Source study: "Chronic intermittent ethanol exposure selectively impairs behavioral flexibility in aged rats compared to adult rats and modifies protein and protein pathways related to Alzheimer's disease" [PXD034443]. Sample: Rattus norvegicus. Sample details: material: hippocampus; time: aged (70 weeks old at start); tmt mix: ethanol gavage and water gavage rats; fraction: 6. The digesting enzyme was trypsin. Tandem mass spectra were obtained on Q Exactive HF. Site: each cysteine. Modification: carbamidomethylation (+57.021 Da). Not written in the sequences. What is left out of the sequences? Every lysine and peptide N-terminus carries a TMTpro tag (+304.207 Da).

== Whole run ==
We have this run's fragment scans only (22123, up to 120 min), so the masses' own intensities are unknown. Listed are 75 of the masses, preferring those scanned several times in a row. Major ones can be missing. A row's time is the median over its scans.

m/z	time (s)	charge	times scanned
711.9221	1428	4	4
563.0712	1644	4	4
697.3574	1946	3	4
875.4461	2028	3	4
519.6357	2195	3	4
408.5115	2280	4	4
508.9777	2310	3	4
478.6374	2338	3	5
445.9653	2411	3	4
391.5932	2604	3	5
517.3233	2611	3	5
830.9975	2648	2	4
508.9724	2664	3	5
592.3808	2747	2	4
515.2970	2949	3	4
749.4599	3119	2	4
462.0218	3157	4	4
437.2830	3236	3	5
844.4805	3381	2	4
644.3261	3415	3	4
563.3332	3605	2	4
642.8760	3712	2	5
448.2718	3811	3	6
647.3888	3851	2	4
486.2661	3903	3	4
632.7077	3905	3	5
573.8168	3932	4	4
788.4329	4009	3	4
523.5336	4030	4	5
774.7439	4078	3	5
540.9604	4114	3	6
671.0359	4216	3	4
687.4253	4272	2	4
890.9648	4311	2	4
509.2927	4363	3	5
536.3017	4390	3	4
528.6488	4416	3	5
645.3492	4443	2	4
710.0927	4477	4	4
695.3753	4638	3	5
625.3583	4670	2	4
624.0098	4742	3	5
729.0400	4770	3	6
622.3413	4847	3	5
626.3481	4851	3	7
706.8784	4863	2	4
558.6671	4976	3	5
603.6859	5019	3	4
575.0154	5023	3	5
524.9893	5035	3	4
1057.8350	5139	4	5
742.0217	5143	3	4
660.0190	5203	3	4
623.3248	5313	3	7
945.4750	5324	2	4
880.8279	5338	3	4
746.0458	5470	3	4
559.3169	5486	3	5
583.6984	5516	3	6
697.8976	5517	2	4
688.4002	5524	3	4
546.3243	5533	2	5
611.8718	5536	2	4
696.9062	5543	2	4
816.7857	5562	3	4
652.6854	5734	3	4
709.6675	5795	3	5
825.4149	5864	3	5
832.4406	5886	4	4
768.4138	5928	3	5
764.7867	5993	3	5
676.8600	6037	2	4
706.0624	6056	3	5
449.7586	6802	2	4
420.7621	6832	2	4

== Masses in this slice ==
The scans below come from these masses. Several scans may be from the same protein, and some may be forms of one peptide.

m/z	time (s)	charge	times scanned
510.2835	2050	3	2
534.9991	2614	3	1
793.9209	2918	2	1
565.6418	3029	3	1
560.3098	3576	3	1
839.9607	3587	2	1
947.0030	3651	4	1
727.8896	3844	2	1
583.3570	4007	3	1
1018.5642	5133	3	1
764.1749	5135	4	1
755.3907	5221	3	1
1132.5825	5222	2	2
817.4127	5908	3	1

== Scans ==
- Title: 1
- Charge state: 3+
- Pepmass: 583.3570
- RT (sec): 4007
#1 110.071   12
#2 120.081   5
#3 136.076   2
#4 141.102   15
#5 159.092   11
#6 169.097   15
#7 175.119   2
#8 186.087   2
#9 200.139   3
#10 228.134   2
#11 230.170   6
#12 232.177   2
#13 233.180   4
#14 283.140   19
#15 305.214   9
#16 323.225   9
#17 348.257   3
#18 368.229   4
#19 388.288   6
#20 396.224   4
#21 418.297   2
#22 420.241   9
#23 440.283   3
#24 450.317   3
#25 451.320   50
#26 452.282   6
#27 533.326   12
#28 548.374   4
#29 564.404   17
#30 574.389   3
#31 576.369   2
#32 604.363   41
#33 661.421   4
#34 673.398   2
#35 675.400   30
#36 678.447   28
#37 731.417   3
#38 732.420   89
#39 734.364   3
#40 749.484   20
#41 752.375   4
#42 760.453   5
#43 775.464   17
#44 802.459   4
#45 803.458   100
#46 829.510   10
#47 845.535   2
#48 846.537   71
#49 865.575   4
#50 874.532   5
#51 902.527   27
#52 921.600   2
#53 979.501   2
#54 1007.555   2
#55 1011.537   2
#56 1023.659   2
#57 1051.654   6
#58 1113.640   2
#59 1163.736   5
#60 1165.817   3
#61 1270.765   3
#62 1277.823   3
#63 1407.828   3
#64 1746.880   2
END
Fragment annotation: y1 +K (451.320), y2 +L (564.404), y3 +N (678.447), y4 +A (749.484), y5 +P (846.537), b1 +D (420.241), b2 +L (533.326), b3 +A (604.363), b4 +A (675.400), b5 +G (732.420), b6 +A (803.458), b7 +V (902.527), y3-NH3 (661.421), y5-NH3 (829.510), a3 (576.369), a6 (775.464), precursor^2 (874.532), int PA-CO (141.102), int PA (169.097), int AN (186.087), int NL-CO (200.139), int NL (228.134), int PAN (283.140), int PANL (396.224), intact tag (305.214)
Proposed sequence: DLAAGAVPANLK (firm, 99%)
From: Microtubule-associated protein 1A (Map1a, P34926)

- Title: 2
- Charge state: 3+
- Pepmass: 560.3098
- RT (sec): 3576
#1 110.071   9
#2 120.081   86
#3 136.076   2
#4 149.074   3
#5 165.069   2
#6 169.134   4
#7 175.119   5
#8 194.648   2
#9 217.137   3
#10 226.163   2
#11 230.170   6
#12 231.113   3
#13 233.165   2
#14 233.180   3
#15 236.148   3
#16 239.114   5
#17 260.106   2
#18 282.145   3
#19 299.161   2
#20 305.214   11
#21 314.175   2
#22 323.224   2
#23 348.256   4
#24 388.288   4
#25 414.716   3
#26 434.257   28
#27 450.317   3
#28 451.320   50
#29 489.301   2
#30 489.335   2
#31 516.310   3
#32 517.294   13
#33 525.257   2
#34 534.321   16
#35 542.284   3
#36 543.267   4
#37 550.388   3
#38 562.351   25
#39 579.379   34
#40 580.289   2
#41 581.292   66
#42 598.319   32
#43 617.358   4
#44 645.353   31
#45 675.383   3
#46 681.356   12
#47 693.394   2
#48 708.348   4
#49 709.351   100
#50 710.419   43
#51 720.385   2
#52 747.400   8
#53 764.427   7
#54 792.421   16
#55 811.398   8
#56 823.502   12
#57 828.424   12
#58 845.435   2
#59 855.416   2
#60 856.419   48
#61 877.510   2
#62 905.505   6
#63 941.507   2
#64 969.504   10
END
Fragment annotation: y1 +K (451.320), y1^2 (226.163), y2 +Q (579.379), y3 +M (710.419), y4 +L (823.502), b1 +E (434.257), b2 +M(ox) (581.292), b3 +Q (709.351), b4 +F (856.419), b5 +L (969.504), y2-NH3 (562.351), y3-NH3 (693.394), b2-CH4SO (517.294), b3-CH4SO (645.353), b4-CH4SO (792.421), b5-CH4SO (905.505), a3 (681.356), a4 (828.424), a5 (941.507), int MQ (260.106), immonium F (120.081), intact tag (305.214)
Proposed sequence: EM(ox)QFLMQK (firm, 99%)
From: Microtubule-associated protein 1A (Map1a, P34926)

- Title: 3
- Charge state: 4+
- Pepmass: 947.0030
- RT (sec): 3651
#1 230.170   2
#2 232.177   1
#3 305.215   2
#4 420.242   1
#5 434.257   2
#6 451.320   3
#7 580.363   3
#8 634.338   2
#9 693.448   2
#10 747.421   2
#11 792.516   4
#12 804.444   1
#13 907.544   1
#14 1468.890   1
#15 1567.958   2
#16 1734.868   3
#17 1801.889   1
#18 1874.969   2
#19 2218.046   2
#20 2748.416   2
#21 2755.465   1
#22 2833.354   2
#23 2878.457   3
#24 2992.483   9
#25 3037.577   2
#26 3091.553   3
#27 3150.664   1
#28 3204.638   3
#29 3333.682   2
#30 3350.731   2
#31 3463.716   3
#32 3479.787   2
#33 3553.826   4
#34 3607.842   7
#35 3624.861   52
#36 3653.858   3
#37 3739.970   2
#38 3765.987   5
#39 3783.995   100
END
Fragment annotation: y1 +K (451.320), y2 +E (580.363), y3 +I (693.448), y4 +V (792.516), y5 +D (907.544), y7 +KE (1468.890), y8 +V (1567.958), y19 (2755.465), b1 +E (434.257), b3 +AE (634.338), b4 +L (747.421), b5 +G (804.444), b14 (1801.889), b18 (2218.046), b21 +VKE (2878.457), intact tag (305.215)
Proposed sequence: EAELGPENTAAREESEAEVKEDVIEK (good, 90%)
From: Microtubule-associated protein 1A (Map1a, P34926)

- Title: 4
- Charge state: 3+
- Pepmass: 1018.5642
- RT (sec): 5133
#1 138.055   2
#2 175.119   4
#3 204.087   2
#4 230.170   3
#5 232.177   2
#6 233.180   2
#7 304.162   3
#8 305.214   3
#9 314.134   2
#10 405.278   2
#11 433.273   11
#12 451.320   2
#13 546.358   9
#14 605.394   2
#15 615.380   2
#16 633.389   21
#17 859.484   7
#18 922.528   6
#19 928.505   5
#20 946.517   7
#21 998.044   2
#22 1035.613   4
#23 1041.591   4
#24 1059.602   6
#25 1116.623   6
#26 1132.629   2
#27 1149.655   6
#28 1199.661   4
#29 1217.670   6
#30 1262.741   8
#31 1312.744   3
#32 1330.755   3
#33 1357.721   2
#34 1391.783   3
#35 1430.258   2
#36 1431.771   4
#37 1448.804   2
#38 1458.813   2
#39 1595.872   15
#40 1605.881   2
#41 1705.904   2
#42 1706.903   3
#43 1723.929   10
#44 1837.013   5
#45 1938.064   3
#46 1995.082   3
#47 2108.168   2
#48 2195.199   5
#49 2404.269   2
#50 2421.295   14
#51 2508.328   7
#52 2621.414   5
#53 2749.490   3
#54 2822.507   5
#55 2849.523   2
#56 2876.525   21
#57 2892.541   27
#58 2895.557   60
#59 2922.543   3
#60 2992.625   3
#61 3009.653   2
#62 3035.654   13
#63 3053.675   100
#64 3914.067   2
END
Fragment annotation: y1 +R (175.119), y2 +E (304.162), y5 +GKE (922.528), y6 +L (1035.613), y7 +N (1149.655), y8 +L (1262.741), y9 +E (1391.783), y10 +G (1448.804), y11 +F (1595.872), y12 +Q (1723.929), y13 +L (1837.013), y14 +T (1938.064), y15 +G (1995.082), y15^2 (998.044), y16 +L (2108.168), y17 +S (2195.199), y19 +PE (2421.295), y20 +S (2508.328), y21 +L (2621.414), b1 +Q (433.273), b2 +L (546.358), b3 +S (633.389), b5 +PE (859.484), b6 +S (946.517), b7 +L (1059.602), b8 +G (1116.623), b9 +T (1217.670), b10 +L (1330.755), b11 +Q (1458.813), b12 +F (1605.881), y7-NH3 (1132.629), y10-NH3 (1431.771), y12-NH3 (1706.903), y19-NH3 (2404.269), b3-H2O (615.380), b6-H2O (928.505), b7-H2O (1041.591), b9-H2O (1199.661), b10-H2O (1312.744), a1 (405.278), a3 (605.394), precursor (3053.675), int SPE (314.134), intact tag (305.214)
Proposed sequence: QLSPESLGTLQFGELNLGKEER (firm, 99%)
From: Microtubule-associated protein 1A (Map1a, P34926)

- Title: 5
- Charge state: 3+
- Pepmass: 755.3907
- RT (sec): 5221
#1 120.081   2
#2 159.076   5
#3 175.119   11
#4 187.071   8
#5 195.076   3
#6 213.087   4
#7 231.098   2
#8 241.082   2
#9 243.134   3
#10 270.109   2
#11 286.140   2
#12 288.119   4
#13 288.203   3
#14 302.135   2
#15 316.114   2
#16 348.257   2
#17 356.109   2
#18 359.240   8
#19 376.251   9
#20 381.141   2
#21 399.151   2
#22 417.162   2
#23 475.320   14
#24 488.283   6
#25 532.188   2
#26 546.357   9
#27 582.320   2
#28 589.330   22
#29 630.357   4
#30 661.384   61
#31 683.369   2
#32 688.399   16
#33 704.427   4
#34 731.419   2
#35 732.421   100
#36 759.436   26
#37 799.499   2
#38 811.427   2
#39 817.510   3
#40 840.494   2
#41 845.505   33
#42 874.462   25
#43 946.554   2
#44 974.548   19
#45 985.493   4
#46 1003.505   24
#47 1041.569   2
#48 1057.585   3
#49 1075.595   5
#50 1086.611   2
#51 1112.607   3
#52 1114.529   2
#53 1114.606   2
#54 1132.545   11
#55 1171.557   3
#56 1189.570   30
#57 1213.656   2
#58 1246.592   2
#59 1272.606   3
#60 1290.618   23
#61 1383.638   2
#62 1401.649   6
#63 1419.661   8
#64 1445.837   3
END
Fragment annotation: y1 +R (175.119), y2 +L (288.203), y3 +A (359.240), y4 +E (488.283), y5 +T (589.330), y6 +V (688.399), y7 +A (759.436), y8 +D (874.462), y9 +E (1003.505), y10 +E (1132.545), y11 +G (1189.570), y12 +T (1290.618), y13 +E (1419.661), b1 +A (376.251), b2 +V (475.320), b3 +A (546.357), b4 +D (661.384), b5 +A (732.421), b6 +L (845.505), b7 +E (974.548), b8 +T (1075.595), y9-H2O (985.493), y10-H2O (1114.529), y11-H2O (1171.557), y12-H2O (1272.606), y13-H2O (1401.649), b8-H2O (1057.585), b9-H2O (1114.606), a1 (348.257), a5 (704.427), a6 (817.510), a7 (946.554), int TG (159.076), int AD (187.071), int ET-H2O (213.087), int ET (231.098), int LE (243.134), int ETG-H2O (270.109), int VAD (286.140), int ETG (288.119), int TEA (302.135), int GEE (316.114), int ETGE (417.162)
Proposed sequence: AVADALETGEEDAVTEALR (firm, 99%)
From: Chaperone Ric-8A (Ric8a, Q80ZG1)

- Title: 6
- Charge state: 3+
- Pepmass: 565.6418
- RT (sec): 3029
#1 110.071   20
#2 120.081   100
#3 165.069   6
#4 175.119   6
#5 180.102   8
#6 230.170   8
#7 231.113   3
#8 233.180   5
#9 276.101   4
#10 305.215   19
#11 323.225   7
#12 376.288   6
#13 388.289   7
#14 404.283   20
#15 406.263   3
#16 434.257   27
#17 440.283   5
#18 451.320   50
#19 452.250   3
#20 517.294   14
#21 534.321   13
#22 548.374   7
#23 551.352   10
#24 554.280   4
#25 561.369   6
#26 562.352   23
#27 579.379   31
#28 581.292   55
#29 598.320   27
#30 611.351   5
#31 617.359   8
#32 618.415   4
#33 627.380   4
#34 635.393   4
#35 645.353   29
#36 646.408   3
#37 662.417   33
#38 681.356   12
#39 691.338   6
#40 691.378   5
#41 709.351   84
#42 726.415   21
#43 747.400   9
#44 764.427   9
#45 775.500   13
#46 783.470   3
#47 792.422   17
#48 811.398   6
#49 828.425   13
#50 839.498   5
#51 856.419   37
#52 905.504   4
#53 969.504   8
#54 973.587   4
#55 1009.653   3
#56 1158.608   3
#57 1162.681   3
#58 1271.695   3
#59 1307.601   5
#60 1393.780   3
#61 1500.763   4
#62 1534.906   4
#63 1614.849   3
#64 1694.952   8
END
Compared with scan 2, this peptide measures about 16.00 Da heavier. Shared peaks include that scan's b1, b2, b3, b4, b5, y1 and y2. Shifted by that mass: that scan's y3 to 726.415, y4 to 839.498.
Fragment annotation: y1 +K (451.320), y2 +Q (579.379), y3 +M(ox) (726.415), y4 +L (839.498), b1 +E (434.257), b2 +M(ox) (581.292), b3 +Q (709.351), b4 +F (856.419), b5 +L (969.504), y2-H2O (561.369), y2-NH3 (562.352), y3-CH4SO (662.417), y4-CH4SO (775.500), b2-CH4SO (517.294), b3-CH4SO (645.353), b3-H2O (691.338), b4-CH4SO (792.422), b5-CH4SO (905.504), a1 (406.263), a3 (681.356), a4 (828.425), int M(ox)Q (276.101), immonium F (120.081), intact tag (305.215)
Proposed sequence: EM(ox)QFLM(ox)QK (firm, 99%)
From: Microtubule-associated protein 1A (Map1a, P34926)

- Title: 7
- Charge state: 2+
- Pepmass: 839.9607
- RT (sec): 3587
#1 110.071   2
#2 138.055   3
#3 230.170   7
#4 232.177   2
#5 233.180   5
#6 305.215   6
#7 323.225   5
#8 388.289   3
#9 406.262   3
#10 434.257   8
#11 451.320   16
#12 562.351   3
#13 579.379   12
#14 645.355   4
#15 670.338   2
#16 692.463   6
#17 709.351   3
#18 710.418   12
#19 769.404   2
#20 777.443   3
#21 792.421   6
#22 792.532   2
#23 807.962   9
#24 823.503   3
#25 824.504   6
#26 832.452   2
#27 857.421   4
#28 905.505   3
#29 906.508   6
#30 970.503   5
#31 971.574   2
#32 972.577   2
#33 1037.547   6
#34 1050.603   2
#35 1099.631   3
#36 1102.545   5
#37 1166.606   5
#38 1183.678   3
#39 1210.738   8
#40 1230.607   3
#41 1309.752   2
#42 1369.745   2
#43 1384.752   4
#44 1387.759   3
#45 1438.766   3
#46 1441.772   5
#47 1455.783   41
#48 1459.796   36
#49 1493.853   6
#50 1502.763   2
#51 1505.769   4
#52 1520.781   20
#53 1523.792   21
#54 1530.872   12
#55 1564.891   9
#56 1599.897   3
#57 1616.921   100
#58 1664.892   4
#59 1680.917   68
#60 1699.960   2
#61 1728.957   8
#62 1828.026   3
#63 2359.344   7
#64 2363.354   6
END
The same neutral mass as scan 2, in a different charge state and at about the same time. Shared peaks include scan 2's b1, b3, y1, y2, y3 and y4.
Fragment annotation: y1 +K (451.320), y2 +Q (579.379), y3 +M (710.418), y4 +L (823.503), b1 +E (434.257), b3 +M(ox)Q (709.351), y2-NH3 (562.351), b3-CH4SO (645.355), b4-CH4SO (792.421), b5-CH4SO (905.505), a1 (406.262), precursor-CH4SO^2 (807.962), intact tag (305.215)
Proposed sequence: EM(ox)QFLMQK (good, 90%)
From: Microtubule-associated protein 1A (Map1a, P34926)

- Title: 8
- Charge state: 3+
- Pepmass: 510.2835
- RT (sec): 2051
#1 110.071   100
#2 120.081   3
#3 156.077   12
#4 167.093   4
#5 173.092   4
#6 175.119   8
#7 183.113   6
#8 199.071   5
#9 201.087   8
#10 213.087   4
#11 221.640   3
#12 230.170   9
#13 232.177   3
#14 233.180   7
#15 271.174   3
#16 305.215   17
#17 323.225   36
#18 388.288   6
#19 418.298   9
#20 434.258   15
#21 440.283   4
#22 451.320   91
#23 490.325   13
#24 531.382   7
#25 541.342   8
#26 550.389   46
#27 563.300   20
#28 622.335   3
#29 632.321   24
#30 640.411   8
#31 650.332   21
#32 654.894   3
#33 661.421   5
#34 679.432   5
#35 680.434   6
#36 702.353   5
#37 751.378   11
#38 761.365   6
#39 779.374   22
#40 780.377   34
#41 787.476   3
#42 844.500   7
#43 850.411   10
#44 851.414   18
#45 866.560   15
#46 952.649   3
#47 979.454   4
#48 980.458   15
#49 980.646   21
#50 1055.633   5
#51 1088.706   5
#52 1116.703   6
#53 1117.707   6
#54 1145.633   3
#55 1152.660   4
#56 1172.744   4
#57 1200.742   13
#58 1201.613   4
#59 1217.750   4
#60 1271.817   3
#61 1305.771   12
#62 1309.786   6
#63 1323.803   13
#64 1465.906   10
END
Fragment annotation: y1 +K (451.320), y2 +V (550.389), y3 +E (679.432), b1 +E (434.258), b2 +E (563.300), b3 +S (650.332), b4 +E (779.374), b5 +A (850.411), b6 +E (979.454), y3-H2O (661.421), b3-H2O (632.321), b4-H2O (761.365), a3 (622.335), a4 (751.378), intact tag (305.215)
Proposed sequence: EESEAEVK (firm, 99%)
From: Microtubule-associated protein 1A (Map1a, P34926)

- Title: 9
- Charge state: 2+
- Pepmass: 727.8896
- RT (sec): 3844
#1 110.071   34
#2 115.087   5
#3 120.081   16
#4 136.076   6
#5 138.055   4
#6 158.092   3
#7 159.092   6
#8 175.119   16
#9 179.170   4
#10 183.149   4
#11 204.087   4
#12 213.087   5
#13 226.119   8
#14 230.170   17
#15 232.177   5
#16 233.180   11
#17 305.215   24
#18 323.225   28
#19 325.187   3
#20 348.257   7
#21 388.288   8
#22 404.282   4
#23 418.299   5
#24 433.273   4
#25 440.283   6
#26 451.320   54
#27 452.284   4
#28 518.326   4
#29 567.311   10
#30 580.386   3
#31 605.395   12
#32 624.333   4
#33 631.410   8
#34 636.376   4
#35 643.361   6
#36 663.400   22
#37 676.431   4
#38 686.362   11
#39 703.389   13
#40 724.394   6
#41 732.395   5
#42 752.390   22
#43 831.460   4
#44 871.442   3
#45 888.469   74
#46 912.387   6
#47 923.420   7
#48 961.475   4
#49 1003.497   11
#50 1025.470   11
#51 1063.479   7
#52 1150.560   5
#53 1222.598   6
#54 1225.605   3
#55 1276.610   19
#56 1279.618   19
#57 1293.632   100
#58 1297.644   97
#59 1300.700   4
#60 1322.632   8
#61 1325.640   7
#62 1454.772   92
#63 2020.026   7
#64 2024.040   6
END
Fragment annotation: y1 +R (175.119), y6 (703.389), y8 +GQ (888.469), y9 +D (1003.497), b1 +F (452.284), b2 +D (567.311), b3 +G (624.333), b4 +Q (752.390), y1-NH3 (158.092), y6-NH3 (686.362), y8-NH3 (871.442), a4 (724.394), precursor (1454.772), immonium F (120.081), intact tag (305.215)
Proposed sequence: FDGQPLGNFR (firm, 99%)
From: Delayed-rectifier potassium channel regulatory subunit KCNS2 (Kcns2, Q9ER26)

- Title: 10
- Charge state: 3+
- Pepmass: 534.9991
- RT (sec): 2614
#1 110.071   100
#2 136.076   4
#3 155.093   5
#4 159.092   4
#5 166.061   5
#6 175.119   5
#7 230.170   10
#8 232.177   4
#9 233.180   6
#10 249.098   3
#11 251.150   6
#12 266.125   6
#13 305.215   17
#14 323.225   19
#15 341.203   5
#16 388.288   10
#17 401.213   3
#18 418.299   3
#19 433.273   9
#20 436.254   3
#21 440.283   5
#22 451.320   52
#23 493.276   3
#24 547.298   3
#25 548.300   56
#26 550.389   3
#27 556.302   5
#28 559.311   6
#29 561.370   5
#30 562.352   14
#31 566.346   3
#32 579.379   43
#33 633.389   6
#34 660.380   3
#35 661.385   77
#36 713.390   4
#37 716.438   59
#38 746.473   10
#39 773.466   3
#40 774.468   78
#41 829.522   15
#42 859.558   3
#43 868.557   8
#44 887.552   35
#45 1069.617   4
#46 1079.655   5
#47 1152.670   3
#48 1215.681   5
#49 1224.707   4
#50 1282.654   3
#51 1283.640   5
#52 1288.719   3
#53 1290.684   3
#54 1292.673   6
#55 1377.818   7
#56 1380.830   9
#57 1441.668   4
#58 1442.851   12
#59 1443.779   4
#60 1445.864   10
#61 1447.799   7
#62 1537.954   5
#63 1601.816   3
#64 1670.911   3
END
Fragment annotation: y1 +K (451.320), y2 +Q (579.379), y3 +H (716.438), y4 +I (829.522), b1 +Q (433.273), b2 +D (548.300), b3 +L (661.385), b4 +I (774.468), b5 +I (887.552), b7 +HQ (1152.670), y2-H2O (561.370), y2-NH3 (562.352), a3 (633.389), a4 (746.473), a5 (859.558), int IH (251.150), int HQ (266.125), immonium H (110.071), intact tag (305.215)
Proposed sequence: QDLIIHQK (firm, 99%)
From: Microtubule-associated protein 1A (Map1a, P34926)

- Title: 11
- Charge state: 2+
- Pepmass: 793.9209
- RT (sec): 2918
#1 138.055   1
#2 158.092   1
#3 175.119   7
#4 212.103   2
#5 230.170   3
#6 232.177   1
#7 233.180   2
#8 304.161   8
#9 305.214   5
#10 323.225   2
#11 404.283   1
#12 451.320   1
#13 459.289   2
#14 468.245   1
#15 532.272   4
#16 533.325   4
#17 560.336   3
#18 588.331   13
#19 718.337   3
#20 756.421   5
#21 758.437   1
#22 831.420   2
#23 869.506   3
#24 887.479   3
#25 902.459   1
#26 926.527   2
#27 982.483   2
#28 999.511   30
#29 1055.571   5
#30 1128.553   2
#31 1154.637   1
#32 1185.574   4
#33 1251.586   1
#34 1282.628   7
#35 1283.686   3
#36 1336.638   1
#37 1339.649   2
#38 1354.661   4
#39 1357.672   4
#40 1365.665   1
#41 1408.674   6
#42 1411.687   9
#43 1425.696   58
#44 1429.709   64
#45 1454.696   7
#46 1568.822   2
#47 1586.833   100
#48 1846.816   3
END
Fragment annotation: y1 +R (175.119), y2 +E (304.161), y4 +VE (532.272), y6 +GE (718.337), y7 +L (831.420), y8 +A (902.459), y9 +P (999.511), y10 +E (1128.553), y11 +G (1185.574), b2 +PG (459.289), b3 +E (588.331), b5 +PA (756.421), b6 +L (869.506), b7 +G (926.527), b8 +E (1055.571), b9 +V (1154.637), b10 +E (1283.686), y1-NH3 (158.092), y9-NH3 (982.483), a3 (560.336), precursor (1586.833), int PALGE (468.245), intact tag (305.214)
Proposed sequence: PGEPALGEVEER (firm, 99%)
From: Microtubule-associated protein 1A (Map1a, P34926)

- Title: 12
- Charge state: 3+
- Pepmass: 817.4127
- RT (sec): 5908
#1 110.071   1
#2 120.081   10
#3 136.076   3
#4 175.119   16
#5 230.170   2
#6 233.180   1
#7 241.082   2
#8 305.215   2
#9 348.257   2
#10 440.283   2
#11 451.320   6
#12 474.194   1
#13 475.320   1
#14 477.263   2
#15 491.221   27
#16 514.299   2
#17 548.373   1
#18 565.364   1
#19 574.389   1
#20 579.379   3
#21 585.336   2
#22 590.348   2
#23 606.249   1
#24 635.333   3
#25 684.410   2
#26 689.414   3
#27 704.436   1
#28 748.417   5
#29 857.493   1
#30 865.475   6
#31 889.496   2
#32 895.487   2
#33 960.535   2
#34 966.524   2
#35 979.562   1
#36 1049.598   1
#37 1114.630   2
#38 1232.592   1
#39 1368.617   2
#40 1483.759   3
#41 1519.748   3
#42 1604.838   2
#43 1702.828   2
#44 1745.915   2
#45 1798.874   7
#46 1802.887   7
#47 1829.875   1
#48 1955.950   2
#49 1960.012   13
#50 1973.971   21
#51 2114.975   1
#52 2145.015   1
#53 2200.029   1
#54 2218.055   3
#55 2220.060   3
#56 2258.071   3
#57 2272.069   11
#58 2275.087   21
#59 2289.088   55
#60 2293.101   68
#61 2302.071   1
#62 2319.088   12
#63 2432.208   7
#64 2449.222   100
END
Fragment annotation: none
Proposed sequence: no reliable match

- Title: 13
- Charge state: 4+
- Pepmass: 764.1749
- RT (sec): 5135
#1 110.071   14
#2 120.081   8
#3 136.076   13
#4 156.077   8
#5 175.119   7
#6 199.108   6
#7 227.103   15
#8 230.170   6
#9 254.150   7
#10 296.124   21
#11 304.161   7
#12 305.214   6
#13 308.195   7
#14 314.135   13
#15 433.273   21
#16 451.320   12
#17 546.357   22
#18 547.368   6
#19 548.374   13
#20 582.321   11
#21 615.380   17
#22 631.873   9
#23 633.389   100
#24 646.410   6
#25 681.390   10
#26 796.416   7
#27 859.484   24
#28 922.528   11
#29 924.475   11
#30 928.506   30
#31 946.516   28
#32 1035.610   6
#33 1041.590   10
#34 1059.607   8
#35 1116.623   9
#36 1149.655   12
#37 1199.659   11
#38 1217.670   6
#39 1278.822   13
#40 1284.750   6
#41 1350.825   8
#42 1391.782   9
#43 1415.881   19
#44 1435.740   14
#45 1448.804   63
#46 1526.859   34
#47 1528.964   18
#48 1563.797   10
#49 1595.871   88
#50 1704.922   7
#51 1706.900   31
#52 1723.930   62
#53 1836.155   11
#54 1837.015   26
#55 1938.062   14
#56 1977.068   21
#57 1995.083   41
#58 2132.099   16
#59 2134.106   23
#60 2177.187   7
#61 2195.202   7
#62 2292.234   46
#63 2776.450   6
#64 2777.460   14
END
Same neutral mass as scan 4, in a different charge state and at about the same time. The peaks in common include scan 4's y9, y10, y11, y12, y13, y14, y15 and y17.
Fragment annotation: y1 +R (175.119), y2 +E (304.161), y5 +GKE (922.528), y6 +L (1035.610), y7 +N (1149.655), y8^2 +L (631.873), y9 +E (1391.782), y10 +G (1448.804), y11 +F (1595.871), y12 +Q (1723.930), y13 +L (1837.015), y14 +T (1938.062), y15 +G (1995.083), y17 +SL (2195.202), b1 +Q (433.273), b2 +L (546.357), b3 +S (633.389), b5 +PE (859.484), b6 +S (946.516), b7 +L (1059.607), b8 +G (1116.623), b9 +T (1217.670), y12-NH3 (1706.900), y15-H2O (1977.068), y17-H2O (2177.187), b3-H2O (615.380), b6-H2O (928.506), b7-H2O (1041.590), b9-H2O (1199.659), int PE-CO (199.108), int PE (227.103), int SPE-H2O (296.124), int SPE (314.135), immonium F (120.081), intact tag (305.214)
Proposed sequence: QLSPESLGTLQFGELNLGKEER (firm, 99%)
From: Microtubule-associated protein 1A (Map1a, P34926)

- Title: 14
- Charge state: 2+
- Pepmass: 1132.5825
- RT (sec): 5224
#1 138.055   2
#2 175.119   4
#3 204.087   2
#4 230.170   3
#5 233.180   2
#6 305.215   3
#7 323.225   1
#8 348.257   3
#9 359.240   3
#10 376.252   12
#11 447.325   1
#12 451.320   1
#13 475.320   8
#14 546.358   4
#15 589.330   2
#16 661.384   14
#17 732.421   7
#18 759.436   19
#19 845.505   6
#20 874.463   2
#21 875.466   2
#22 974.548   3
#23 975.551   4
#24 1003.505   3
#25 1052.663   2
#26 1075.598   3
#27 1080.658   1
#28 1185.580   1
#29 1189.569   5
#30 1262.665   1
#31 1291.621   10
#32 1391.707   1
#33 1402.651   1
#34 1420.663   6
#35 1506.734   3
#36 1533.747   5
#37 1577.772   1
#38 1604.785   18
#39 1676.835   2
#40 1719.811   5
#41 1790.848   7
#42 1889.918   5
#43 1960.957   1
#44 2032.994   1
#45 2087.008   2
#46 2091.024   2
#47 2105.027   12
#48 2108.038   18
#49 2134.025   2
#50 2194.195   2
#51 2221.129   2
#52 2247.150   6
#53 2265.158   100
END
Same neutral mass as scan 5, in a different charge state and at about the same time. Recurring here: scan 5's b8, y1, y3, y5, y7, y8, y9 and y11.
Fragment annotation: y1 +R (175.119), y3 +AL (359.240), y5 +TE (589.330), y7 +AV (759.436), y8 +D (874.463), y9 +E (1003.505), y11 +GE (1189.569), b1 +A (376.252), b2 +V (475.320), b3 +A (546.358), b4 +D (661.384), b5 +A (732.421), b6 +L (845.505), b7 +E (974.548), b8 +T (1075.598), a1 (348.257), a2 (447.325), intact tag (305.215)
Proposed sequence: AVADALETGEEDAVTEALR (firm, 99%)
From: Chaperone Ric-8A (Ric8a, Q80ZG1)

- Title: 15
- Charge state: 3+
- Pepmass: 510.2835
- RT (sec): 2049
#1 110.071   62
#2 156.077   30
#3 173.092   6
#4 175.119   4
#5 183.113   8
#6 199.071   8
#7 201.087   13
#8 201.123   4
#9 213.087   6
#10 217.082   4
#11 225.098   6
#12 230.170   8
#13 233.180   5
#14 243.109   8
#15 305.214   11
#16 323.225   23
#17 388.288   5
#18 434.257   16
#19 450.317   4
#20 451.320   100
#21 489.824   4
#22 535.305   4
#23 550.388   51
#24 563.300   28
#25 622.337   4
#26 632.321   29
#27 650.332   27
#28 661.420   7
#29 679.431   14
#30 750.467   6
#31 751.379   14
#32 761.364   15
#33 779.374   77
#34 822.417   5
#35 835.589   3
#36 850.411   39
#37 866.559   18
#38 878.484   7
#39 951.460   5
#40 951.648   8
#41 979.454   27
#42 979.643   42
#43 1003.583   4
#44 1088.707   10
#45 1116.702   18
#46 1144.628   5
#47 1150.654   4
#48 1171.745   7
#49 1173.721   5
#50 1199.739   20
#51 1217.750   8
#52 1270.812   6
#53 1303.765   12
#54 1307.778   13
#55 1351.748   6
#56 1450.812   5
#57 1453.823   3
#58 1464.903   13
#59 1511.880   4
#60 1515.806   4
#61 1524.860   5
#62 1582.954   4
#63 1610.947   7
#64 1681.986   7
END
Same precursor as scan 8 and at about the same time. The peaks in common include that scan's b2, b3, b4, b5, b6, y1, y2 and y3.
Fragment annotation: y1 +K (451.320), y2 +V (550.388), y3 +E (679.431), y4 +A (750.467), b1 +E (434.257), b2 +E (563.300), b3 +S (650.332), b4 +E (779.374), b5 +A (850.411), b6 +E (979.454), y3-H2O (661.420), b3-H2O (632.321), b4-H2O (761.364), a2 (535.305), a3 (622.337), a4 (751.379), a5 (822.417), a6 (951.460), int EA-CO (173.092), int ES-H2O (199.071), int EA (201.087), int ES (217.082), intact tag (305.214)
Proposed sequence: EESEAEVK (firm, 99%)
From: Microtubule-associated protein 1A (Map1a, P34926)

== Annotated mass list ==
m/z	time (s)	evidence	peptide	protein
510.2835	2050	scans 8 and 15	EESEAEVK	Map1a
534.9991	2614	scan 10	QDLIIHQK	Map1a
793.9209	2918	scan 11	PGEPALGEVEER	Map1a
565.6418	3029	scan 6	EM(ox)QFLM(ox)QK	Map1a
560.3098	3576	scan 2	EM(ox)QFLMQK	Map1a
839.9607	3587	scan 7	EM(ox)QFLMQK	Map1a
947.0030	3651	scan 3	EAELGPENTAAREESEAEVKEDVIEK	Map1a
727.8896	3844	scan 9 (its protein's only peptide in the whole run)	FDGQPLGNFR	Kcns2 (rests on one peptide)
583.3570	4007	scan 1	DLAAGAVPANLK	Map1a
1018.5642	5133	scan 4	QLSPESLGTLQFGELNLGKEER	Map1a
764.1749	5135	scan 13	QLSPESLGTLQFGELNLGKEER	Map1a
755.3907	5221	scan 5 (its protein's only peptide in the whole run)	AVADALETGEEDAVTEALR	Ric8a (rests on one peptide)
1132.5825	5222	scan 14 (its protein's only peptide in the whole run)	AVADALETGEEDAVTEALR	Ric8a (rests on one peptide)
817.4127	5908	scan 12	unlabelled	-

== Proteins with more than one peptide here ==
- Scans 1, 2, 3, 4, 6, 7, 8, 10, 11, 13 and 15: 7 peptides of Microtubule-associated protein 1A (Map1a, P34926). These scans cover residues 211-218, 298-309, 629-654, 966-977, 1204-1225 and 1351-1358 of its 2774 residues.